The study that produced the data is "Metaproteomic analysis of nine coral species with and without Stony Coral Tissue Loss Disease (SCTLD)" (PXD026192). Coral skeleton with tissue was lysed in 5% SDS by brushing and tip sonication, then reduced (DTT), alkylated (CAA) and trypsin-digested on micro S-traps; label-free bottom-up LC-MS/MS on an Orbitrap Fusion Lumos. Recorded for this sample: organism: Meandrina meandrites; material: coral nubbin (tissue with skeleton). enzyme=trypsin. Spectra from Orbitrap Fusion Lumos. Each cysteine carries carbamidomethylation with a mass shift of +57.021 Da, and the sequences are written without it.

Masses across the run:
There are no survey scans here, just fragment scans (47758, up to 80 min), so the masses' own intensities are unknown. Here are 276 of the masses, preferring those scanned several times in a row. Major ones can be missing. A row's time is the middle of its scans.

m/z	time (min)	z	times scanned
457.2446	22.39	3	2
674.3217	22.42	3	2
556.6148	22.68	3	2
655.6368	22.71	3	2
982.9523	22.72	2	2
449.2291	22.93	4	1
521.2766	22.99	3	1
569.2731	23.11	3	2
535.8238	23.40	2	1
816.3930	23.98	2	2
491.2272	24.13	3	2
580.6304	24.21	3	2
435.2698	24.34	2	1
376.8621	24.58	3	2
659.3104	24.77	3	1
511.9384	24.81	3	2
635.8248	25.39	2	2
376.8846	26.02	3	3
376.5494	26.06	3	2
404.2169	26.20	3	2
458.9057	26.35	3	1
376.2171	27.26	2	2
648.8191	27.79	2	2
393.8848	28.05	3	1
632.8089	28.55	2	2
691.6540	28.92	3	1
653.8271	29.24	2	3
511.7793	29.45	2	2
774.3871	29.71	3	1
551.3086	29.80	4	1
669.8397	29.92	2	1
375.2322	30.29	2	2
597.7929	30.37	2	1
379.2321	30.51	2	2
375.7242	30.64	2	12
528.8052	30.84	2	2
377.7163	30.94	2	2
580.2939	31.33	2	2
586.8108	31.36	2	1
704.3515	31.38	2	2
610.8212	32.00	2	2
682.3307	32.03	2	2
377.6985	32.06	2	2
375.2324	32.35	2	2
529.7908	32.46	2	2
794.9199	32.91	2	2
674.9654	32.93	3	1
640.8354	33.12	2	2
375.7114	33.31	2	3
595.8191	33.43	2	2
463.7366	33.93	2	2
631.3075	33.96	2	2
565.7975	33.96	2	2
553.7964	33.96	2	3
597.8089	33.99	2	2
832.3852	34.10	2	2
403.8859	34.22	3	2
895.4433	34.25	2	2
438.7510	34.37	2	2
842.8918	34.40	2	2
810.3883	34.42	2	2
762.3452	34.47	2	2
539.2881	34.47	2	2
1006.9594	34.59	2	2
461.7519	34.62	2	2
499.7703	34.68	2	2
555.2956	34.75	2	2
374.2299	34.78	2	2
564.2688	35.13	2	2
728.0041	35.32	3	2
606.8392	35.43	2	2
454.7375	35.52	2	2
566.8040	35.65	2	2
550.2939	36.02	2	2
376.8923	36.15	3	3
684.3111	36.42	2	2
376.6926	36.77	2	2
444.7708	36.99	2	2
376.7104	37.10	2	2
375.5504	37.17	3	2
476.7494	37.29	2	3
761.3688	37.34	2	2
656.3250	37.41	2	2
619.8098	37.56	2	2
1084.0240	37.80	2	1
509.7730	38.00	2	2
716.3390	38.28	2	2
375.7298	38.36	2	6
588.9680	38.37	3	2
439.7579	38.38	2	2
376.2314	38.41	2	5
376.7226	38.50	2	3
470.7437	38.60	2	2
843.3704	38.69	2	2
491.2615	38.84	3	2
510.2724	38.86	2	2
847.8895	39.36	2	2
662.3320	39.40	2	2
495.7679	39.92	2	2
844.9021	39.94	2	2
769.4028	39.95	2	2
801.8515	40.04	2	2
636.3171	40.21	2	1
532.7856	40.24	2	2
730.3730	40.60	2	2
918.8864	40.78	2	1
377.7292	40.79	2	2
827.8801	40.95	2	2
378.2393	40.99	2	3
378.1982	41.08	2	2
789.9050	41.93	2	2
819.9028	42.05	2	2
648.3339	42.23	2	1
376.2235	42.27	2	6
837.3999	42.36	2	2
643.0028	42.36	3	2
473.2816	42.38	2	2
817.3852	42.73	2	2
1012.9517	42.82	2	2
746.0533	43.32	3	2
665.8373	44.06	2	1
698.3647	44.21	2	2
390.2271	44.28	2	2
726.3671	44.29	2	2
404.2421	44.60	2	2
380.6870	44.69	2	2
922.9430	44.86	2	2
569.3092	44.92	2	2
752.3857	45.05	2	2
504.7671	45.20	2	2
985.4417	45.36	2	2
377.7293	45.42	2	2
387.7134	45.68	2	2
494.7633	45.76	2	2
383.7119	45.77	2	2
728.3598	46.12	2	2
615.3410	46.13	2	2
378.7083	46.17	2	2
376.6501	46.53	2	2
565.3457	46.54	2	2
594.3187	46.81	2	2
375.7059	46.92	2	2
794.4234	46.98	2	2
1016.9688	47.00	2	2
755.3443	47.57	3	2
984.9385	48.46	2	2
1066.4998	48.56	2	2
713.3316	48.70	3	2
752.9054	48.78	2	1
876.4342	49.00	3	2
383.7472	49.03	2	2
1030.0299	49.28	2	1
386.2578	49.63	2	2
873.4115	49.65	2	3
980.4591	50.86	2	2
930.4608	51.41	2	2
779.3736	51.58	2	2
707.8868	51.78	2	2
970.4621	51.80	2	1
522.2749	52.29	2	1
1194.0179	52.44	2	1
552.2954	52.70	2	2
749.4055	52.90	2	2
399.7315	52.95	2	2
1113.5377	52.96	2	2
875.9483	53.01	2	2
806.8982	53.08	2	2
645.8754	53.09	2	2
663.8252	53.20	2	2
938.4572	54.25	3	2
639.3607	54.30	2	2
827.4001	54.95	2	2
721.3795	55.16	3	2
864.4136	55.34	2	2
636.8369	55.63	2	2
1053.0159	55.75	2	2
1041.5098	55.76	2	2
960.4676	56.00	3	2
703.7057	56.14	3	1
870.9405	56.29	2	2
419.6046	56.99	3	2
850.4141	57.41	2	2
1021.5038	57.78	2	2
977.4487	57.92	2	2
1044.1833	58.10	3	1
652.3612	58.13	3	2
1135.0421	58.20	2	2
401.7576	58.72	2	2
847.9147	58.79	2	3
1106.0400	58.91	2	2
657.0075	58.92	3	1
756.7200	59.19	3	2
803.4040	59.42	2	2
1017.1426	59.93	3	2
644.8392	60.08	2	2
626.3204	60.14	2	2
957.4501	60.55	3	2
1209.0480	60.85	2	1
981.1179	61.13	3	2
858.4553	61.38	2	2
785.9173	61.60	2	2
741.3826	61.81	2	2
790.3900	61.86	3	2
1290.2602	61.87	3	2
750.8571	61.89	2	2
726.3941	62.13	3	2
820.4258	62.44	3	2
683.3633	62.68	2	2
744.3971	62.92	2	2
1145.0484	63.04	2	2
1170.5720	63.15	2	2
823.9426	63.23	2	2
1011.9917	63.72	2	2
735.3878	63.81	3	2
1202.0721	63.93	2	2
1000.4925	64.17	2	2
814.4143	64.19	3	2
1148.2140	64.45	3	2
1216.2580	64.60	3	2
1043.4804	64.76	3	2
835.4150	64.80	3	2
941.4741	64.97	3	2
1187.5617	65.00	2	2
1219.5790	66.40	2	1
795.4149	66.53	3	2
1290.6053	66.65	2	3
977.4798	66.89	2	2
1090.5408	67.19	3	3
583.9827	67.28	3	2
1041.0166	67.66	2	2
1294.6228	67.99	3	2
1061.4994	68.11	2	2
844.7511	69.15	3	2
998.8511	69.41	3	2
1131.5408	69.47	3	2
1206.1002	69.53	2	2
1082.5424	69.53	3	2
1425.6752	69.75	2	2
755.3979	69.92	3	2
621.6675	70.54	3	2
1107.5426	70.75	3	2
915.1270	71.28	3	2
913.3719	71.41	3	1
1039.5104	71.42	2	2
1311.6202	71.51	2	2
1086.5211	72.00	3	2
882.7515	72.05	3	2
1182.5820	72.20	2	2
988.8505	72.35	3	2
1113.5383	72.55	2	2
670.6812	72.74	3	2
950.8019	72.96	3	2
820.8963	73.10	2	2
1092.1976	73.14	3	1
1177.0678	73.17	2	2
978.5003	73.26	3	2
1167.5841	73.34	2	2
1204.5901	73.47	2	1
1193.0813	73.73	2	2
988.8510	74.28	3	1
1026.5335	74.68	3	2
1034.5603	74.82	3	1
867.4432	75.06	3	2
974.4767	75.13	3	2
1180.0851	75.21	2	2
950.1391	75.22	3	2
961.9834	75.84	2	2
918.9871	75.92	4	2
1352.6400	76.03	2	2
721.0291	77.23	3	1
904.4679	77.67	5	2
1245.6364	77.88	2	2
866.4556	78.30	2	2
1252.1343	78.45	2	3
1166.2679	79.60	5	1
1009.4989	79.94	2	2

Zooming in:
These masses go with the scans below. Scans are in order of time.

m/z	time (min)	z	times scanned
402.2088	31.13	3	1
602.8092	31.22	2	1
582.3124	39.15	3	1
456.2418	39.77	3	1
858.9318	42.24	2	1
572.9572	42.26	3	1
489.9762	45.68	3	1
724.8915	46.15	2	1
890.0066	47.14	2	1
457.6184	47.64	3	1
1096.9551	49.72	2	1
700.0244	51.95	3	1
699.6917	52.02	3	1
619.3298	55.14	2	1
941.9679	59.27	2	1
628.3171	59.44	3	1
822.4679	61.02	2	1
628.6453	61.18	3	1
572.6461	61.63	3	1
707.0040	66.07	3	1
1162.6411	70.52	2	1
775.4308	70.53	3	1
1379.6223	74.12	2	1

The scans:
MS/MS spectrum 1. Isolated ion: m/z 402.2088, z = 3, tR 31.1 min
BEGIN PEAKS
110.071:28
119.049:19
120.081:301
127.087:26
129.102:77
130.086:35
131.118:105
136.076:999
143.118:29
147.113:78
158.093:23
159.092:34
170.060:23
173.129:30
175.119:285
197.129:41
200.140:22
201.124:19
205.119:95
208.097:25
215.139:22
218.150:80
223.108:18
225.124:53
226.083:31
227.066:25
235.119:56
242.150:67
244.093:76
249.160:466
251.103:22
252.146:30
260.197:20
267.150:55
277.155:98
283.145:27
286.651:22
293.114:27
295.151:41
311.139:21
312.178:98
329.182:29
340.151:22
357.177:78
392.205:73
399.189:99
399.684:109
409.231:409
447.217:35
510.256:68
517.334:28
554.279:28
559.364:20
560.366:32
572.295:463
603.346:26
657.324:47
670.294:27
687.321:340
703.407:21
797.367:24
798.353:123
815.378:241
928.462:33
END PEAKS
Peak identities: 175.119 y1; 312.178 y2; 409.231 y3; 205.119 y3(2+); 572.295 y4; 286.651 y4(2+); 687.321 y5; 815.378 y6; 928.462 y7; 277.155 b2; 158.093 y1-NH3; 295.151 y2-NH3; 392.205 y3-NH3; 670.294 y5-NH3; 797.367 y6-H2O; 798.353 y6-NH3; 399.189 y6-H2O(2+); 399.684 y6-NH3(2+); 249.160 a2; 235.119 int(PH); 242.150 int(LQ); 244.093 int(QD); 357.177 int(LQD); 110.071 immonium H; 136.076 immonium Y
ID: LYLQDYPHR
Conf.: firm, 99%
Other candidates: n/a

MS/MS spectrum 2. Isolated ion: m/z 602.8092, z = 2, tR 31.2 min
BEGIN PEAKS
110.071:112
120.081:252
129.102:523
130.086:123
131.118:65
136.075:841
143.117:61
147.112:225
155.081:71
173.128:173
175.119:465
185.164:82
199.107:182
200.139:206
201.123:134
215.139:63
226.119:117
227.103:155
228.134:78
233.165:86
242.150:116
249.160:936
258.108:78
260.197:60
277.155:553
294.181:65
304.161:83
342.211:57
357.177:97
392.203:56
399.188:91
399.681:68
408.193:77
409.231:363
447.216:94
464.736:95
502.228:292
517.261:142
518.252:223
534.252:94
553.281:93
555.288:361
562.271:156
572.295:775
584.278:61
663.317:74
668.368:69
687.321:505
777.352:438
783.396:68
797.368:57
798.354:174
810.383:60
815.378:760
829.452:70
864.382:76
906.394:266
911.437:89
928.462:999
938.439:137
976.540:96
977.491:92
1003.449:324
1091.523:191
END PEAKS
The same neutral mass as scan 1, at another charge and at about the same time. Shared peaks include scan 1's b2, y1, y3, y4, y5, y6 and y7.
Peak identities: 175.119 y1; 409.231 y3; 572.295 y4; 687.321 y5; 815.378 y6; 408.193 y6(2+); 928.462 y7; 464.736 y7(2+); 1091.523 y8; 277.155 b2; 392.203 y3-NH3; 797.368 y6-H2O; 798.354 y6-NH3; 399.188 y6-H2O(2+); 399.681 y6-NH3(2+); 911.437 y7-NH3; 249.160 a2; 242.150 int(LQ); 357.177 int(LQD); 110.071 immonium H; 136.075 immonium Y
ID: LYLQDYPHR
Conf.: firm, 99%
Other candidates: n/a

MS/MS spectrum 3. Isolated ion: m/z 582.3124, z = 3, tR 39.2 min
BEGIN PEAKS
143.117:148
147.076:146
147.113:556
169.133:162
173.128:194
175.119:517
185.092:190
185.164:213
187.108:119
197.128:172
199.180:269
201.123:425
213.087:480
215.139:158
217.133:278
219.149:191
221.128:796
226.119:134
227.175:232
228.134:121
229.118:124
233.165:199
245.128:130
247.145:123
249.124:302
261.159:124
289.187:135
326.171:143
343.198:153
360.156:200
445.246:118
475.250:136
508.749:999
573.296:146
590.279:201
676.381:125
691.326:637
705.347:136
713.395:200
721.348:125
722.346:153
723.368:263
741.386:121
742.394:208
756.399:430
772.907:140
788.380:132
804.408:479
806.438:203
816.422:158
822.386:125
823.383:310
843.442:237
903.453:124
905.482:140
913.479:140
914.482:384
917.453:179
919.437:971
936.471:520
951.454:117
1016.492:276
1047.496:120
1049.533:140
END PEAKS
Peak identities: 175.119 y1; 756.399 y7; 723.368 y13(2+); 772.907 y14(2+); 816.422 y15(2+); 201.123 b2; 173.128 a2
ID: LSVFAEVDKPVSPSNR
Conf.: good, 90%
Other candidates: n/a

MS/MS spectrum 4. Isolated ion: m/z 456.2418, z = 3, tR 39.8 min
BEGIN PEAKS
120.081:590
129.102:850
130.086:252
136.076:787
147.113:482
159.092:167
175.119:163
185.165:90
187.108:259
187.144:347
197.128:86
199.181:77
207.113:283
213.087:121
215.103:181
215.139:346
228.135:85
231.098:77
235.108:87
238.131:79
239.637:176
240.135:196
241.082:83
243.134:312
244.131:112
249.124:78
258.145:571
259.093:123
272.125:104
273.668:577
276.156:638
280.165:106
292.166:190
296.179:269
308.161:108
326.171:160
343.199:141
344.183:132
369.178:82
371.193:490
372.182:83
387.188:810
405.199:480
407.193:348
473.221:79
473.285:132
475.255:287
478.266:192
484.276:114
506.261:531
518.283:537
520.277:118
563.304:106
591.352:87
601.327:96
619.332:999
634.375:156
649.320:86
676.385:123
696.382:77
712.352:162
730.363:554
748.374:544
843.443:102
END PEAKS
Peak identities: 147.113 y1; 276.156 y2; 405.199 y3; 518.283 y4; 619.332 y5; 292.166 b2; 407.193 b3; 506.261 b4; 129.102 y1-H2O; 130.086 y1-NH3; 258.145 y2-H2O; 387.188 y3-H2O; 843.443 y7-H2O; 478.266 a4; 187.108 int(DV-CO); 187.144 int(TL-CO); 197.128 int(TL-H2O); 213.087 int(ET-H2O); 215.103 int(DV); 215.139 int(TL); 231.098 int(ET); 241.082 int(EE-H2O); 243.134 int(LE); 244.131 int(KD); 259.093 int(EE); 326.171 int(LET-H2O); 343.199 int(KDV); 344.183 int(LET); 136.076 immonium Y
ID: YKDVLETLEEK
Conf.: firm, 99%
Other candidates: n/a

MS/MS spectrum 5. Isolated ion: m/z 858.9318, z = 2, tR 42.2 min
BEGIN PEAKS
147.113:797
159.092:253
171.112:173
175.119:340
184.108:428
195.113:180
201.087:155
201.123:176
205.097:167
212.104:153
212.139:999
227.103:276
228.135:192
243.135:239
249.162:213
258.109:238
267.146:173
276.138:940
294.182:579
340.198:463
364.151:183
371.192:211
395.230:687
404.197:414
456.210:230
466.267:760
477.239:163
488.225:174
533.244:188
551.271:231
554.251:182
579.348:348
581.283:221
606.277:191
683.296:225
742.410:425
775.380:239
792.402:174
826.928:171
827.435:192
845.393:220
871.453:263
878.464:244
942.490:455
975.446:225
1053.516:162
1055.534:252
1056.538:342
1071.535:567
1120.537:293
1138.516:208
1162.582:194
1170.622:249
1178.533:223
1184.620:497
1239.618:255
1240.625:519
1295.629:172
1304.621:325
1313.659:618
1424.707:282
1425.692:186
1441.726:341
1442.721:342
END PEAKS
Peak identities: 147.113 y1; 294.182 y2; 395.230 y3; 466.267 y4; 579.348 y5; 742.410 y6; 871.453 y7; 942.490 y8; 1071.535 y9; 1184.620 y10; 1313.659 y11; 1441.726 y12; 276.138 b2; 404.197 b3; 533.244 b4; 775.380 b6; 975.446 b8; 488.225 b8(2+); 1138.516 b9; 1053.516 y9-H2O; 1295.629 y11-H2O; 1424.707 y12-NH3; 212.139 b2-CH4SO; 340.198 b3-CH4SO; 1304.621 b11-H2O; 826.928 precursor-CH4SO(2+); 201.087 int(EA); 243.135 int(EL); 258.109 int(QE); 364.151 int(AEY); 371.192 int(QEL); 827.435 precursor-CH4SO(2+)+i; 1442.721 y12+i
ID: M(ox)KQELEAEYLATFK
Conf.: firm, 99%
Other candidates: n/a

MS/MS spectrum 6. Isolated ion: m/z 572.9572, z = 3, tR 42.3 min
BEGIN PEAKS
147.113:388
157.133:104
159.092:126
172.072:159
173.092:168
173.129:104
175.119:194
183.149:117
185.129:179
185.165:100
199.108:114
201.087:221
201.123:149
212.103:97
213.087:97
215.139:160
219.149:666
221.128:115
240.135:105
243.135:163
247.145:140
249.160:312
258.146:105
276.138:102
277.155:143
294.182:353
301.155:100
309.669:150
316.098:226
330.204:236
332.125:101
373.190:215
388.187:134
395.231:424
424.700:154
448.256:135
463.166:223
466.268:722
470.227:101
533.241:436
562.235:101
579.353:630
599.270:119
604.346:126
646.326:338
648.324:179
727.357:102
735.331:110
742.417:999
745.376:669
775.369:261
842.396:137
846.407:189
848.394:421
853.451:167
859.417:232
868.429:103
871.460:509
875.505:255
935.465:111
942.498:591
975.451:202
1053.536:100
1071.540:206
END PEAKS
Same neutral mass as scan 5, at another charge and at about the same time. Recurring here: scan 5's y2, y3, y4, y5, y6, y7, y8 and y9.
Peak identities: 147.113 y1; 294.182 y2; 395.231 y3; 466.268 y4; 579.353 y5; 742.417 y6; 871.460 y7; 942.498 y8; 1071.540 y9; 276.138 b2; 533.241 b4; 646.326 b5; 775.369 b6; 388.187 b6(2+); 846.407 b7; 975.451 b8; 277.155 y2-NH3; 448.256 y4-H2O; 853.451 y7-H2O; 1053.536 y9-H2O; 157.133 int(LA-CO); 173.092 int(AT); 185.129 int(LA); 201.087 int(EA); 215.139 int(EL-CO); 243.135 int(EL)
ID: M(ox)KQELEAEYLATFK
Conf.: firm, 99%
Other candidates: n/a

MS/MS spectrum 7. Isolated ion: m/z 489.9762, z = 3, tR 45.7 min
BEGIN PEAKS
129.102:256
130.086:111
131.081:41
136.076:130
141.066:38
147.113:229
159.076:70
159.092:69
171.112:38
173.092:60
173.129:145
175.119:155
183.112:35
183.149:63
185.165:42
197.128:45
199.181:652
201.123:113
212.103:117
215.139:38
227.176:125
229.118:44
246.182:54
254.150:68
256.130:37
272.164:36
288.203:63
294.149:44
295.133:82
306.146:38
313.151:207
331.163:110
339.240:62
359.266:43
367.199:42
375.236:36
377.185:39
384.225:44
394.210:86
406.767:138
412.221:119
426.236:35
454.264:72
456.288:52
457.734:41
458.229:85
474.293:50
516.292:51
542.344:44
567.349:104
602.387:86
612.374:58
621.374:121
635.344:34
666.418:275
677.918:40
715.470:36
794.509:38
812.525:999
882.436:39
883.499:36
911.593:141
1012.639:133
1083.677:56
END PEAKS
Peak identities: 147.113 y1; 246.182 y2; 359.266 y3; 474.293 y4; 602.387 y5; 715.470 y6; 812.525 y7; 406.767 y7(2+); 911.593 y8; 1012.639 y9; 1083.677 y10; 542.344 y10(2+); 621.374 y12(2+); 677.918 y13(2+); 227.176 b2; 129.102 y1-H2O; 130.086 y1-NH3; 794.509 y7-H2O; 612.374 y12-H2O(2+); 199.181 a2; 131.081 int(GT-CO); 141.066 int(GT-H2O); 159.076 int(GT); 171.112 int(LG); 173.092 int(TA); 173.129 int(TV-CO); 183.112 int(TV-H2O); 197.128 int(VP); 201.123 int(TV); 229.118 int(DL); 331.163 int(GTAT); 339.240 int(PLK); 454.264 int(PLKD); 567.349 int(PLKDL); 666.418 int(PLKDLV)
ID: LLGTATVPLKDLVK
Conf.: firm, 99%
Other candidates: n/a

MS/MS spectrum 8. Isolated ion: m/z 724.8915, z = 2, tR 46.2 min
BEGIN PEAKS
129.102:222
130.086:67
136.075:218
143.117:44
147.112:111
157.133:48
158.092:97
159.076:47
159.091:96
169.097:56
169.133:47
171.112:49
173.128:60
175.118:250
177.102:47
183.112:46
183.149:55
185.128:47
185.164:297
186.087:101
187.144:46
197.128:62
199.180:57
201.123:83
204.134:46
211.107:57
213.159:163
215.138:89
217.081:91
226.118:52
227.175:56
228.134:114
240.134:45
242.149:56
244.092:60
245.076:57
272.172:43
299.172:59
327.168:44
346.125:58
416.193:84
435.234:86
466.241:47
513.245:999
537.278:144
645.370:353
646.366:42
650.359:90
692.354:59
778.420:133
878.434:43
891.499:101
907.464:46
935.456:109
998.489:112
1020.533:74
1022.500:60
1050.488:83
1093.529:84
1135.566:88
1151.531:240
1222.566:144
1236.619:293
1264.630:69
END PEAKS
Peak identities: 175.118 y1; 466.241 y3; 537.278 y4; 650.359 y5; 778.420 y6; 891.499 y7; 1020.533 y8; 1135.566 y9; 1236.619 y10; 213.159 b2; 158.092 y1-NH3; 185.164 a2; 346.125 int(TDE); 136.075 immonium Y
ID: VITDELQIAYQR
Conf.: firm, 99%
Other candidates: n/a

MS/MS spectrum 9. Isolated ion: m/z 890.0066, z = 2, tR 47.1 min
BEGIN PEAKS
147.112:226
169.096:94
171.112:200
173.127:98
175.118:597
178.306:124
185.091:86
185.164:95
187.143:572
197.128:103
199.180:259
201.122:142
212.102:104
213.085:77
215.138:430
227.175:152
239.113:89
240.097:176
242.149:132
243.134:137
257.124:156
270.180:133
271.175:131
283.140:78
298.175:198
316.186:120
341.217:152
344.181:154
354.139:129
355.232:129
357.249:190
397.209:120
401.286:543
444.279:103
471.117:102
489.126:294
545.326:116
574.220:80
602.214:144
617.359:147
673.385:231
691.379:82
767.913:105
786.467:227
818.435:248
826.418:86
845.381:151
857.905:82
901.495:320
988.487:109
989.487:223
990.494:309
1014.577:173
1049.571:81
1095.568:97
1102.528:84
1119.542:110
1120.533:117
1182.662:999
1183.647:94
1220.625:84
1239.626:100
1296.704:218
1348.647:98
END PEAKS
Peak identities: no ion series assigned
ID: no confident match

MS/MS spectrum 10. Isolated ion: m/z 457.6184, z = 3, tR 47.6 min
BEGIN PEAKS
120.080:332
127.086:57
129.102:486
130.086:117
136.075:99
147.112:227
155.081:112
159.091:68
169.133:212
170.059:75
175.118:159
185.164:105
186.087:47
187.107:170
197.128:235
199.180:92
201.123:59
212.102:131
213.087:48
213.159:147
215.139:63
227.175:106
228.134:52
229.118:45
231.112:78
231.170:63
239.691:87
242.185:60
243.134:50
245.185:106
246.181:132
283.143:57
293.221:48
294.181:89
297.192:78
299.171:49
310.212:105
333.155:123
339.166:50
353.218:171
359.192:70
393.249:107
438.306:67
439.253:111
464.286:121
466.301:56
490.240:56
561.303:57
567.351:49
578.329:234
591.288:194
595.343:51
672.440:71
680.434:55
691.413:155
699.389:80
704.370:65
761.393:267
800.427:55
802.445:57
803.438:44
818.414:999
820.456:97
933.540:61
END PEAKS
Peak identities: 147.112 y1; 246.181 y2; 393.249 y3; 197.128 y3(2+); 464.286 y4; 578.329 y5; 691.413 y6; 820.456 y7; 933.540 y8; 242.185 b2; 438.306 b4; 680.434 b6; 129.102 y1-H2O; 130.086 y1-NH3; 561.303 y5-NH3; 802.445 y7-H2O; 299.171 int(LNA); 310.212 int(PVL); 333.155 int(NAF); 439.253 int(PVLE); 120.080 immonium F
ID: LKPVLELNAFVK
Conf.: firm, 99%
Other candidates: n/a

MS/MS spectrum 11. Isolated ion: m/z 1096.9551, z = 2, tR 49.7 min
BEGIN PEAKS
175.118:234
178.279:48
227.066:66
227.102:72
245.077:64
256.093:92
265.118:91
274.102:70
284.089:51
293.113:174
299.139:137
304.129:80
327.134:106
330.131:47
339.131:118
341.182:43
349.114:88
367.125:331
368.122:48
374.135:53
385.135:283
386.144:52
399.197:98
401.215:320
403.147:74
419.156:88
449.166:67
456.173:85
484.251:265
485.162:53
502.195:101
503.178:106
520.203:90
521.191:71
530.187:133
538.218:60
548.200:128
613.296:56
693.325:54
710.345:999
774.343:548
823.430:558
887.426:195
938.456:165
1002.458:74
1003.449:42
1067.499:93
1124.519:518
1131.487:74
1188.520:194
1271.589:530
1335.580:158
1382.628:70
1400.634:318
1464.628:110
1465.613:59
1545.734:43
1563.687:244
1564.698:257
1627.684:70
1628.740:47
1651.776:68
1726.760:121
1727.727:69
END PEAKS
Peak identities: 175.118 y1; 401.215 y3; 774.343 y6; 887.426 y7; 1002.458 y8; 1131.487 y9; 1188.520 y10; 1335.580 y11; 1464.628 y12; 1627.684 y13; 245.077 b2; 403.147 b4; 484.251 y4-CH4SO; 613.296 y5-CH4SO; 710.345 y6-CH4SO; 823.430 y7-CH4SO; 938.456 y8-CH4SO; 1067.499 y9-CH4SO; 1124.519 y10-CH4SO; 1271.589 y11-CH4SO; 1400.634 y12-CH4SO; 1563.687 y13-CH4SO; 1726.760 y14-CH4SO; 227.066 b2-H2O; 284.089 b3-H2O; 385.135 b4-H2O; 548.200 b5-H2O; 274.102 a3; 374.135 int(PEM(ox)); 449.166 int(FGED); 456.173 int(YYE); 503.178 int(EM(ox)PE); 1564.698 y13-CH4SO+i
ID: EDGTYYEFGEDIPEM(ox)PER
Conf.: firm, 99%
Other candidates: n/a

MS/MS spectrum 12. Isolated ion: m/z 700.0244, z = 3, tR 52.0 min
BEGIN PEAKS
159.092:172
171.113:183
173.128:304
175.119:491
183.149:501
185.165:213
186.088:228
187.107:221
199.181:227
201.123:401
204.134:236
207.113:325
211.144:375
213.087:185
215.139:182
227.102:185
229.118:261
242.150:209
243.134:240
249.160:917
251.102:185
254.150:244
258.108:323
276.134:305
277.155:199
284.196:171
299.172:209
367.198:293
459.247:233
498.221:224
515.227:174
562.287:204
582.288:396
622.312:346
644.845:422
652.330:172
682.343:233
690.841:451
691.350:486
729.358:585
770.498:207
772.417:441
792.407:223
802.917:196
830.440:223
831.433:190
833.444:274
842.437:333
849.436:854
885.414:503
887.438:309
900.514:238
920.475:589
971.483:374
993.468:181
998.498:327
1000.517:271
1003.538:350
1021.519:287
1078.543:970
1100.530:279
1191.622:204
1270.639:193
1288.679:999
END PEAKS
Peak identities: 175.119 y1; 459.247 y3; 622.312 y4; 792.407 y6; 849.436 y7; 920.475 y8; 1021.519 y9; 1078.543 y10; 1191.622 y11; 1288.679 y12; 644.845 y12(2+); 277.155 b2; 249.160 a2; 186.088 int(AGG); 299.172 int(AGGI)
ID: YLQEFQPLGTAGGIYHFR with an M+1 precursor
Conf.: firm, 98%
Other candidates: n/a

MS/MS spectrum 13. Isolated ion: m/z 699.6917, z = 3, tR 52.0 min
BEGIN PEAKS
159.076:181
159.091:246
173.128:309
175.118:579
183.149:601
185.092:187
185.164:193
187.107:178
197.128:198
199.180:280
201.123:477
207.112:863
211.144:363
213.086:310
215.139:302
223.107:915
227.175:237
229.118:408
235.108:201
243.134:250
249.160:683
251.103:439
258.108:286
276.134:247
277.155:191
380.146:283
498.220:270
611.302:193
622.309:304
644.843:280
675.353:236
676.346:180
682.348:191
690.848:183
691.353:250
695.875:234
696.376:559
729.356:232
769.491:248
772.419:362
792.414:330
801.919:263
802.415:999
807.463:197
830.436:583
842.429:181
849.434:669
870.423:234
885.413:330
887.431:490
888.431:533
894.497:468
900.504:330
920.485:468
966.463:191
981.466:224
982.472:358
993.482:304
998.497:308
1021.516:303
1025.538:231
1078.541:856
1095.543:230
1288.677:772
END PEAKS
Peak identities: 175.118 y1; 622.309 y4; 792.414 y6; 849.434 y7; 1021.516 y9; 1078.541 y10; 1288.677 y12; 644.843 y12(2+); 277.155 b2; 888.431 b16(2+); 249.160 a2
ID: YLQEFQPLGTAGGIYHFR
Conf.: firm, 99%
Other candidates: n/a

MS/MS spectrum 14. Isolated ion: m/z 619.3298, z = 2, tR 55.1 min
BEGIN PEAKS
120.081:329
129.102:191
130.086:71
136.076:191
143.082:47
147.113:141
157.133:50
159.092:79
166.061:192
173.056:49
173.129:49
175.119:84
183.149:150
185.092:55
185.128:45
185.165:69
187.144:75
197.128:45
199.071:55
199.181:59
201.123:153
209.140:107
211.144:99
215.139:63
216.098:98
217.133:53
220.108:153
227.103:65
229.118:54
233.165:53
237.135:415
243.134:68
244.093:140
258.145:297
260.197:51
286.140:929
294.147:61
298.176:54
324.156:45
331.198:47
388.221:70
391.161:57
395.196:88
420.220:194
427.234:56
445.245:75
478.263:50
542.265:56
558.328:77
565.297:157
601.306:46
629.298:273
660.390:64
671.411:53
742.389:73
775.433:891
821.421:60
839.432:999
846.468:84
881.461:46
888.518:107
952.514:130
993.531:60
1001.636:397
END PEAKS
Peak identities: 147.113 y1; 294.147 y2; 395.196 y3; 542.265 y4; 629.298 y5; 839.432 y7; 420.220 y7(2+); 952.514 y8; 173.056 b2; 286.140 b3; 129.102 y1-H2O; 130.086 y1-NH3; 331.198 y3-CH4SO; 565.297 y5-CH4SO; 775.433 y7-CH4SO; 821.421 y7-H2O; 388.221 y7-CH4SO(2+); 888.518 y8-CH4SO; 478.263 b5-H2O; 258.145 a3; 173.129 int(IS-CO); 183.149 int(IP-CO); 201.123 int(IS); 211.144 int(IP); 298.176 int(PIS); 445.245 int(PISF); 120.081 immonium F
ID: DGIIPISFTM(ox)K
Conf.: firm, 99%
Other candidates: n/a

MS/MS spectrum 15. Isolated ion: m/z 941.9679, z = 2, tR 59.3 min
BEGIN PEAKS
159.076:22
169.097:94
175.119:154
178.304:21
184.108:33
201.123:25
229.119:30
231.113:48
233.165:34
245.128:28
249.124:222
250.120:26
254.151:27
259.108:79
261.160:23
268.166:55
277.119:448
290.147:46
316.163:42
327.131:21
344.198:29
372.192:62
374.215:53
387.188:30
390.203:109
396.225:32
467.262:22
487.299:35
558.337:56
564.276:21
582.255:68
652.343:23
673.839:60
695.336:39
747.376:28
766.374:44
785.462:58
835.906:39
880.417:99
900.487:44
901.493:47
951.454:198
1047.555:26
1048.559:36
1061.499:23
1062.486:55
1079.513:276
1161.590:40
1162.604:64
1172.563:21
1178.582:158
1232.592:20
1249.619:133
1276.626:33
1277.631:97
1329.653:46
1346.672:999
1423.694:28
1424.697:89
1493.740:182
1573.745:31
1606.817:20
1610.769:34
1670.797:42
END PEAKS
Peak identities: 175.119 y1; 290.147 y2; 582.255 y4; 695.336 y5; 766.374 y6; 880.417 y7; 951.454 y8; 1079.513 y9; 1178.582 y10; 1249.619 y11; 1346.672 y12; 673.839 y12(2+); 1493.740 y13; 747.376 y13(2+); 1606.817 y14; 277.119 b2; 390.203 b3; 1061.499 y9-H2O; 1062.486 y9-NH3; 1232.592 y11-NH3; 1329.653 y12-NH3; 259.108 b2-H2O; 372.192 b3-H2O; 249.124 a2; 169.097 int(PA); 233.165 int(FI-CO); 245.128 int(FP); 261.160 int(FI); 268.166 int(PAV); 396.225 int(PAVQ); 467.262 int(PAVQA)
ID: EFIFPAVQANAIYEDR
Conf.: firm, 99%
Other candidates: n/a
Likely co-fragmented peptide: ASIDAFDNFDNIALAQR, 2+, precursor 940.96. Ions: 159.076 b2; 374.215 y3; 387.188 b4; 487.299 y4; 558.337 y5; 785.462 y7; 900.487 y8; 1047.555 y9; 1276.626 y11; 1423.694 y12

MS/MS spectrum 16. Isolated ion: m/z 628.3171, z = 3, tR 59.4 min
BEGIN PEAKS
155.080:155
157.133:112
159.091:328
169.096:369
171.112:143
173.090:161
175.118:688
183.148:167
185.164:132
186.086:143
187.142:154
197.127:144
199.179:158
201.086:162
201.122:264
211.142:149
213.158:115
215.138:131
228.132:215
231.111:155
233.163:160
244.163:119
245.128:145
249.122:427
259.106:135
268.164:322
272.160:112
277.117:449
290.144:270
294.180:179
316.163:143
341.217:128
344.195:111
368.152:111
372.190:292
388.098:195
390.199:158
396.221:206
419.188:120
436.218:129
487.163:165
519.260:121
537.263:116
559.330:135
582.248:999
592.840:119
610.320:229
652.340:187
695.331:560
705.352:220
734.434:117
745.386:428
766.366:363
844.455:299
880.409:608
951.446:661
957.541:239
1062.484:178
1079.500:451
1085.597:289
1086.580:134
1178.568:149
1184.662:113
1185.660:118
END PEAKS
The same neutral mass as scan 15, at another charge and at about the same time. The peaks in common include scan 15's y2, y4, y5, y6, y7, y8, y9 and y10.
Peak identities: 175.118 y1; 290.144 y2; 419.188 y3; 582.248 y4; 695.331 y5; 766.366 y6; 880.409 y7; 951.446 y8; 1079.500 y9; 1178.568 y10; 277.117 b2; 390.199 b3; 537.263 b4; 705.352 b6; 1062.484 y9-NH3; 259.106 b2-H2O; 372.190 b3-H2O; 519.260 b4-H2O; 249.122 a2; 169.096 int(PA); 171.112 int(AV); 186.086 int(AN); 228.132 int(VQ); 245.128 int(FP); 268.164 int(PAV); 316.163 int(FPA); 396.221 int(PAVQ)
ID: EFIFPAVQANAIYEDR
Conf.: firm, 99%
Other candidates: n/a

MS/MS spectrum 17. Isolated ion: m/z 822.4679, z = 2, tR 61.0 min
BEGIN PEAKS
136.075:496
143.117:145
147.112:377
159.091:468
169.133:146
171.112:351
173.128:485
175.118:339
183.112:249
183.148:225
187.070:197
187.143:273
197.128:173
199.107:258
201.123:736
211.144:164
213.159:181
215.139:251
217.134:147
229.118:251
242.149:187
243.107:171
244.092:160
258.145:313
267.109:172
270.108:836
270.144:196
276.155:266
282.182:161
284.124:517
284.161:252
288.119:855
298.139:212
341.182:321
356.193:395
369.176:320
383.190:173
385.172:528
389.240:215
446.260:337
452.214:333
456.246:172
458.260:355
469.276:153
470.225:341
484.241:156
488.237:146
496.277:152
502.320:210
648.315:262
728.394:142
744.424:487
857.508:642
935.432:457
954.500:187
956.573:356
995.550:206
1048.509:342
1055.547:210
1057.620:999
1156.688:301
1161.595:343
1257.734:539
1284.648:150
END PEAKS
Peak identities: 147.112 y1; 276.155 y2; 389.240 y3; 502.320 y4; 744.424 y6; 857.508 y7; 956.573 y8; 1057.620 y9; 1156.688 y10; 1257.734 y11; 187.070 b2; 288.119 b3; 488.237 b5; 258.145 y2-H2O; 270.108 b3-H2O; 369.176 b4-H2O; 470.225 b5-H2O; 356.193 int(INQ); 469.276 int(INQL)
ID: ADTVTVTVINQLLEK
Conf.: firm, 99%
Other candidates: n/a

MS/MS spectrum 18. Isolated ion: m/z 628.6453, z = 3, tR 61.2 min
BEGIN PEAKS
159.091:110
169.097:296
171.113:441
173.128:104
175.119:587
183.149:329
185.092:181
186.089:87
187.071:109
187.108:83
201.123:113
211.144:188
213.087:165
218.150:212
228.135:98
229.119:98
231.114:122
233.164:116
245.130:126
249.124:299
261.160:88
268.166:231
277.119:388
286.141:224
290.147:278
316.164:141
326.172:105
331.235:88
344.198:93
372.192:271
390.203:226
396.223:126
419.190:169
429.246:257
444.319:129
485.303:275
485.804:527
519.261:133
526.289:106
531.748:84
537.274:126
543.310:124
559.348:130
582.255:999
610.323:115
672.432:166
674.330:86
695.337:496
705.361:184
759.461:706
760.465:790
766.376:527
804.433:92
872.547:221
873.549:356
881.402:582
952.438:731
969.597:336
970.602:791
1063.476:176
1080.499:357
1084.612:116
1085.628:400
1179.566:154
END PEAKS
Relative to scan 16, this peptide measures about 0.98 Da heavier. Recurring here: that scan's b4, b6, y1, y2, y3, y4, y5 and y6. Shifted by that mass: scan 16's y7 to 881.402, y8 to 952.438, y9 to 1080.499, y10 to 1179.566.
Peak identities: 175.119 y1; 290.147 y2; 419.190 y3; 582.255 y4; 695.337 y5; 766.376 y6; 881.402 y7; 952.438 y8; 1080.499 y9; 1179.566 y10; 674.330 y12(2+); 277.119 b2; 390.203 b3; 537.274 b4; 705.361 b6; 804.433 b7; 1063.476 y9-NH3; 531.748 y9-H2O(2+); 372.192 b3-H2O; 519.261 b4-H2O; 249.124 a2; 169.097 int(PA); 171.113 int(AV); 187.071 int(AN(deam)); 228.135 int(VQ); 233.164 int(FI-CO); 245.130 int(FP); 261.160 int(FI); 268.166 int(PAV); 316.164 int(FPA); 396.223 int(PAVQ)
ID: EFIFPAVQAN(deam)AIYEDR
Conf.: firm, 99%
Other candidates: n/a

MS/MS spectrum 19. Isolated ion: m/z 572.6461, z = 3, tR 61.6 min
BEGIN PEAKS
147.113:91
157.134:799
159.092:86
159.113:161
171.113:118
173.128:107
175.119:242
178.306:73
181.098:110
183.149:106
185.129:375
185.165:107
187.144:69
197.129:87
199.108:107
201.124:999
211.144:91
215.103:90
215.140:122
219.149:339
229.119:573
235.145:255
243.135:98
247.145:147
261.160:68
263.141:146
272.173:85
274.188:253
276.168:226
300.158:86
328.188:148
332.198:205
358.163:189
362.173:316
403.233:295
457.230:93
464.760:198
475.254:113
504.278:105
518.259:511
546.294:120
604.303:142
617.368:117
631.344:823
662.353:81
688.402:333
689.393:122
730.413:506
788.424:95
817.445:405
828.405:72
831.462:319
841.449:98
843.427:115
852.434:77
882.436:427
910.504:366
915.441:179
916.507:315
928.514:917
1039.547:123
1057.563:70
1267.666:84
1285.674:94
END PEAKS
Peak identities: 175.119 y1; 631.344 y5; 730.413 y6; 831.462 y7; 928.514 y8; 464.760 y8(2+); 1057.563 y9; 1285.674 y11; 185.129 b2; 332.198 b3; 546.294 b5; 788.424 b7; 910.504 y8-H2O; 1039.547 y9-H2O; 1267.666 y11-H2O; 157.134 a2; 358.163 int(DLE); 362.173 int(FVD); 475.254 int(IFVD)
ID: AIFVDLEPTVVDEIR
Conf.: firm, 99%
Other candidates: n/a
Likely co-fragmented peptide: DIVEALLDTR, 2+, precursor 572.82. Ions: 229.119 b2; 276.168 y2; 328.188 b3; 457.230 b4; 504.278 y4; 617.368 y5; 688.402 y6; 817.445 y7

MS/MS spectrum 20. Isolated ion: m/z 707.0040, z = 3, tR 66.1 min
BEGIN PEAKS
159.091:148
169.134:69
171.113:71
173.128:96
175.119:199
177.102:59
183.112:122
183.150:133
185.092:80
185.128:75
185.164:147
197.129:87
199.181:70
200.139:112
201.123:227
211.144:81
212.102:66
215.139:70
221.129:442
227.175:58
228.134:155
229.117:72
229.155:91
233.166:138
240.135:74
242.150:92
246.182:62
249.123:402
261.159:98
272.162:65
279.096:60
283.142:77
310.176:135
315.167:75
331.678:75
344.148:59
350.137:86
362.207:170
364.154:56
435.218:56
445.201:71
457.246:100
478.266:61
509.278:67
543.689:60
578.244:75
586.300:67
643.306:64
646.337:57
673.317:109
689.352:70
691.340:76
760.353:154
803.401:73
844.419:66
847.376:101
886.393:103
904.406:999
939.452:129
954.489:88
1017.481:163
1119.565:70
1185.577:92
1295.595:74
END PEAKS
Peak identities: 310.176 y2; 457.246 y3; 673.317 y5; 760.353 y6; 847.376 y7; 904.406 y8; 1017.481 y9; 1295.595 y11; 249.123 b2; 362.207 b3; 509.278 b4; 939.452 b8; 886.393 y8-H2O; 221.129 a2; 171.113 int(IG); 201.123 int(DI-CO); 229.117 int(DI); 233.166 int(FI-CO); 261.159 int(FI); 279.096 int(DY); 344.148 int(DID); 350.137 int(FSD); 364.154 int(SEF)
ID: TFIFSDIDYIGSSSEFYK
Conf.: firm, 99%
Other candidates: n/a

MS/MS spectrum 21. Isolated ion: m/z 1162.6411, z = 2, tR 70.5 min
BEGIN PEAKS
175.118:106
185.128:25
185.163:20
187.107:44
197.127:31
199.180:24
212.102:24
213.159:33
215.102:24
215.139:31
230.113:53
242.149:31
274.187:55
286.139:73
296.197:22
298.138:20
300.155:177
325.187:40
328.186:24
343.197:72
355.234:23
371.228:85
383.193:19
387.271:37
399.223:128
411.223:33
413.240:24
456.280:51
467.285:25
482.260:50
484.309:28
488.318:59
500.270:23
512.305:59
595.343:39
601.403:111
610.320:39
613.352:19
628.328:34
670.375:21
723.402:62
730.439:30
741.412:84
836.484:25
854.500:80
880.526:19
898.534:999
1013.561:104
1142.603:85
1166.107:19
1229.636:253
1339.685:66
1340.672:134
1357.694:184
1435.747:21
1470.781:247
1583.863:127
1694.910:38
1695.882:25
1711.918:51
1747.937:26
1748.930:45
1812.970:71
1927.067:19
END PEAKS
Peak identities: 175.118 y1; 274.187 y2; 387.271 y3; 488.318 y4; 601.403 y5; 730.439 y6; 898.534 y8; 1013.561 y9; 1142.603 y10; 1229.636 y11; 1357.694 y12; 1470.781 y13; 1583.863 y14; 1711.918 y15; 1812.970 y16; 185.128 b2; 300.155 b3; 399.223 b4; 512.305 b5; 613.352 b6; 741.412 b7; 854.500 b8; 880.526 y8-H2O; 1339.685 y12-H2O; 1340.672 y12-NH3; 595.343 b6-H2O; 723.402 b7-H2O; 836.484 b8-H2O; 371.228 a4; 484.309 a5; 185.163 int(VL-CO); 187.107 int(DV-CO); 197.127 int(LT-H2O); 212.102 int(TQ-H2O); 213.159 int(VL); 215.102 int(DV); 215.139 int(LT); 230.113 int(TQ); 242.149 int(QL); 286.139 int(ADV); 298.138 int(PAE); 325.187 int(LTQ-H2O); 328.186 int(DVL); 343.197 int(LTQ); 355.234 int(QLL); 411.223 int(PAEL); 456.280 int(LTQL)
ID: IADVLTQLLQSEDPAELTIVR
Conf.: firm, 99%
Other candidates: n/a

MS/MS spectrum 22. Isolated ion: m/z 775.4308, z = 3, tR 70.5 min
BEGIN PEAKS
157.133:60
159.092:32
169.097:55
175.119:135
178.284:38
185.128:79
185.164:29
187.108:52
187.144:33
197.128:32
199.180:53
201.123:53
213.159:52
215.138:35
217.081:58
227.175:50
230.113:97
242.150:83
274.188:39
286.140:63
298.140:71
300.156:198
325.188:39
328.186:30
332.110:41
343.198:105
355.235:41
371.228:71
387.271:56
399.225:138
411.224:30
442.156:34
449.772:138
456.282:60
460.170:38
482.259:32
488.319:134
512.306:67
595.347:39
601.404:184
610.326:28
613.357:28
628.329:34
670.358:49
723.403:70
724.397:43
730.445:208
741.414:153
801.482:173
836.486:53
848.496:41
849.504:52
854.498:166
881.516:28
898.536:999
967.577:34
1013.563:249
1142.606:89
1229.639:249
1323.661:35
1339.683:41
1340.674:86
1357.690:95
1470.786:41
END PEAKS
The same neutral mass as scan 21, in a different charge state and at about the same time. The peaks in common include scan 21's y5, y6, y8, y9, y10, y11, y12 and y13.
Peak identities: 175.119 y1; 274.188 y2; 387.271 y3; 488.319 y4; 601.404 y5; 730.445 y6; 801.482 y7; 898.536 y8; 449.772 y8(2+); 1013.563 y9; 1142.606 y10; 1229.639 y11; 1357.690 y12; 1470.786 y13; 185.128 b2; 300.156 b3; 399.225 b4; 512.306 b5; 613.357 b6; 741.414 b7; 854.498 b8; 967.577 b9; 881.516 y8-NH3; 1339.683 y12-H2O; 1340.674 y12-NH3; 595.347 b6-H2O; 723.403 b7-H2O; 836.486 b8-H2O; 157.133 a2; 371.228 a4; 169.097 int(PA); 185.164 int(VL-CO); 187.144 int(LT-CO); 197.128 int(LT-H2O); 199.180 int(LL-CO); 213.159 int(VL); 215.138 int(LT); 217.081 int(SE); 227.175 int(LL); 230.113 int(TQ); 242.150 int(QL); 286.140 int(ADV); 298.140 int(PAE); 325.188 int(LTQ-H2O); 328.186 int(DVL); 332.110 int(SED); 343.198 int(LTQ); 355.235 int(QLL); 411.224 int(PAEL); 456.282 int(LTQL); 460.170 int(QSED)
ID: IADVLTQLLQSEDPAELTIVR
Conf.: firm, 99%
Other candidates: n/a

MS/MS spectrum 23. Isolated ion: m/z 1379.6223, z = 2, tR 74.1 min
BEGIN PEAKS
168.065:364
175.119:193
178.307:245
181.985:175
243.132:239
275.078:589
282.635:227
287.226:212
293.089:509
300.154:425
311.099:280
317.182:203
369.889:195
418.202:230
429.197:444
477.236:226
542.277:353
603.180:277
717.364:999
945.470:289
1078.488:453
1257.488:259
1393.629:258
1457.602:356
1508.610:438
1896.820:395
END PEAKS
Peak identities: 175.119 y1; 418.202 y3; 717.364 y5; 1457.602 y11; 300.154 b3; 429.197 b4; 542.277 b5; 945.470 b8
ID: DALELQQFIQDSEDMYDWLNER
Conf.: good, 90%
Other candidates: n/a

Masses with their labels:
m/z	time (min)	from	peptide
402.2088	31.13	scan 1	LYLQDYPHR
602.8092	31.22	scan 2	LYLQDYPHR
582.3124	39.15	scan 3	LSVFAEVDKPVSPSNR
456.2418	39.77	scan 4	YKDVLETLEEK
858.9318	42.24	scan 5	M(ox)KQELEAEYLATFK
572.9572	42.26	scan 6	M(ox)KQELEAEYLATFK
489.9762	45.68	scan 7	LLGTATVPLKDLVK
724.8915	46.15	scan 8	VITDELQIAYQR
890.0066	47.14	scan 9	unknown
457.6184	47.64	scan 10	LKPVLELNAFVK
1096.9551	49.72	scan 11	EDGTYYEFGEDIPEM(ox)PER
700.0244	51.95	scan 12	YLQEFQPLGTAGGIYHFR with an M+1 precursor
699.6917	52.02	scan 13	YLQEFQPLGTAGGIYHFR
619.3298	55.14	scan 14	DGIIPISFTM(ox)K
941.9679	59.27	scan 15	EFIFPAVQANAIYEDR
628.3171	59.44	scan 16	EFIFPAVQANAIYEDR
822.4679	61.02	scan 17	ADTVTVTVINQLLEK
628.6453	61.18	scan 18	EFIFPAVQAN(deam)AIYEDR
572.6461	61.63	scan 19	AIFVDLEPTVVDEIR
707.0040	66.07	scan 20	TFIFSDIDYIGSSSEFYK
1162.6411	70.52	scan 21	IADVLTQLLQSEDPAELTIVR
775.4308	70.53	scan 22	IADVLTQLLQSEDPAELTIVR
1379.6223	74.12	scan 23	DALELQQFIQDSEDMYDWLNER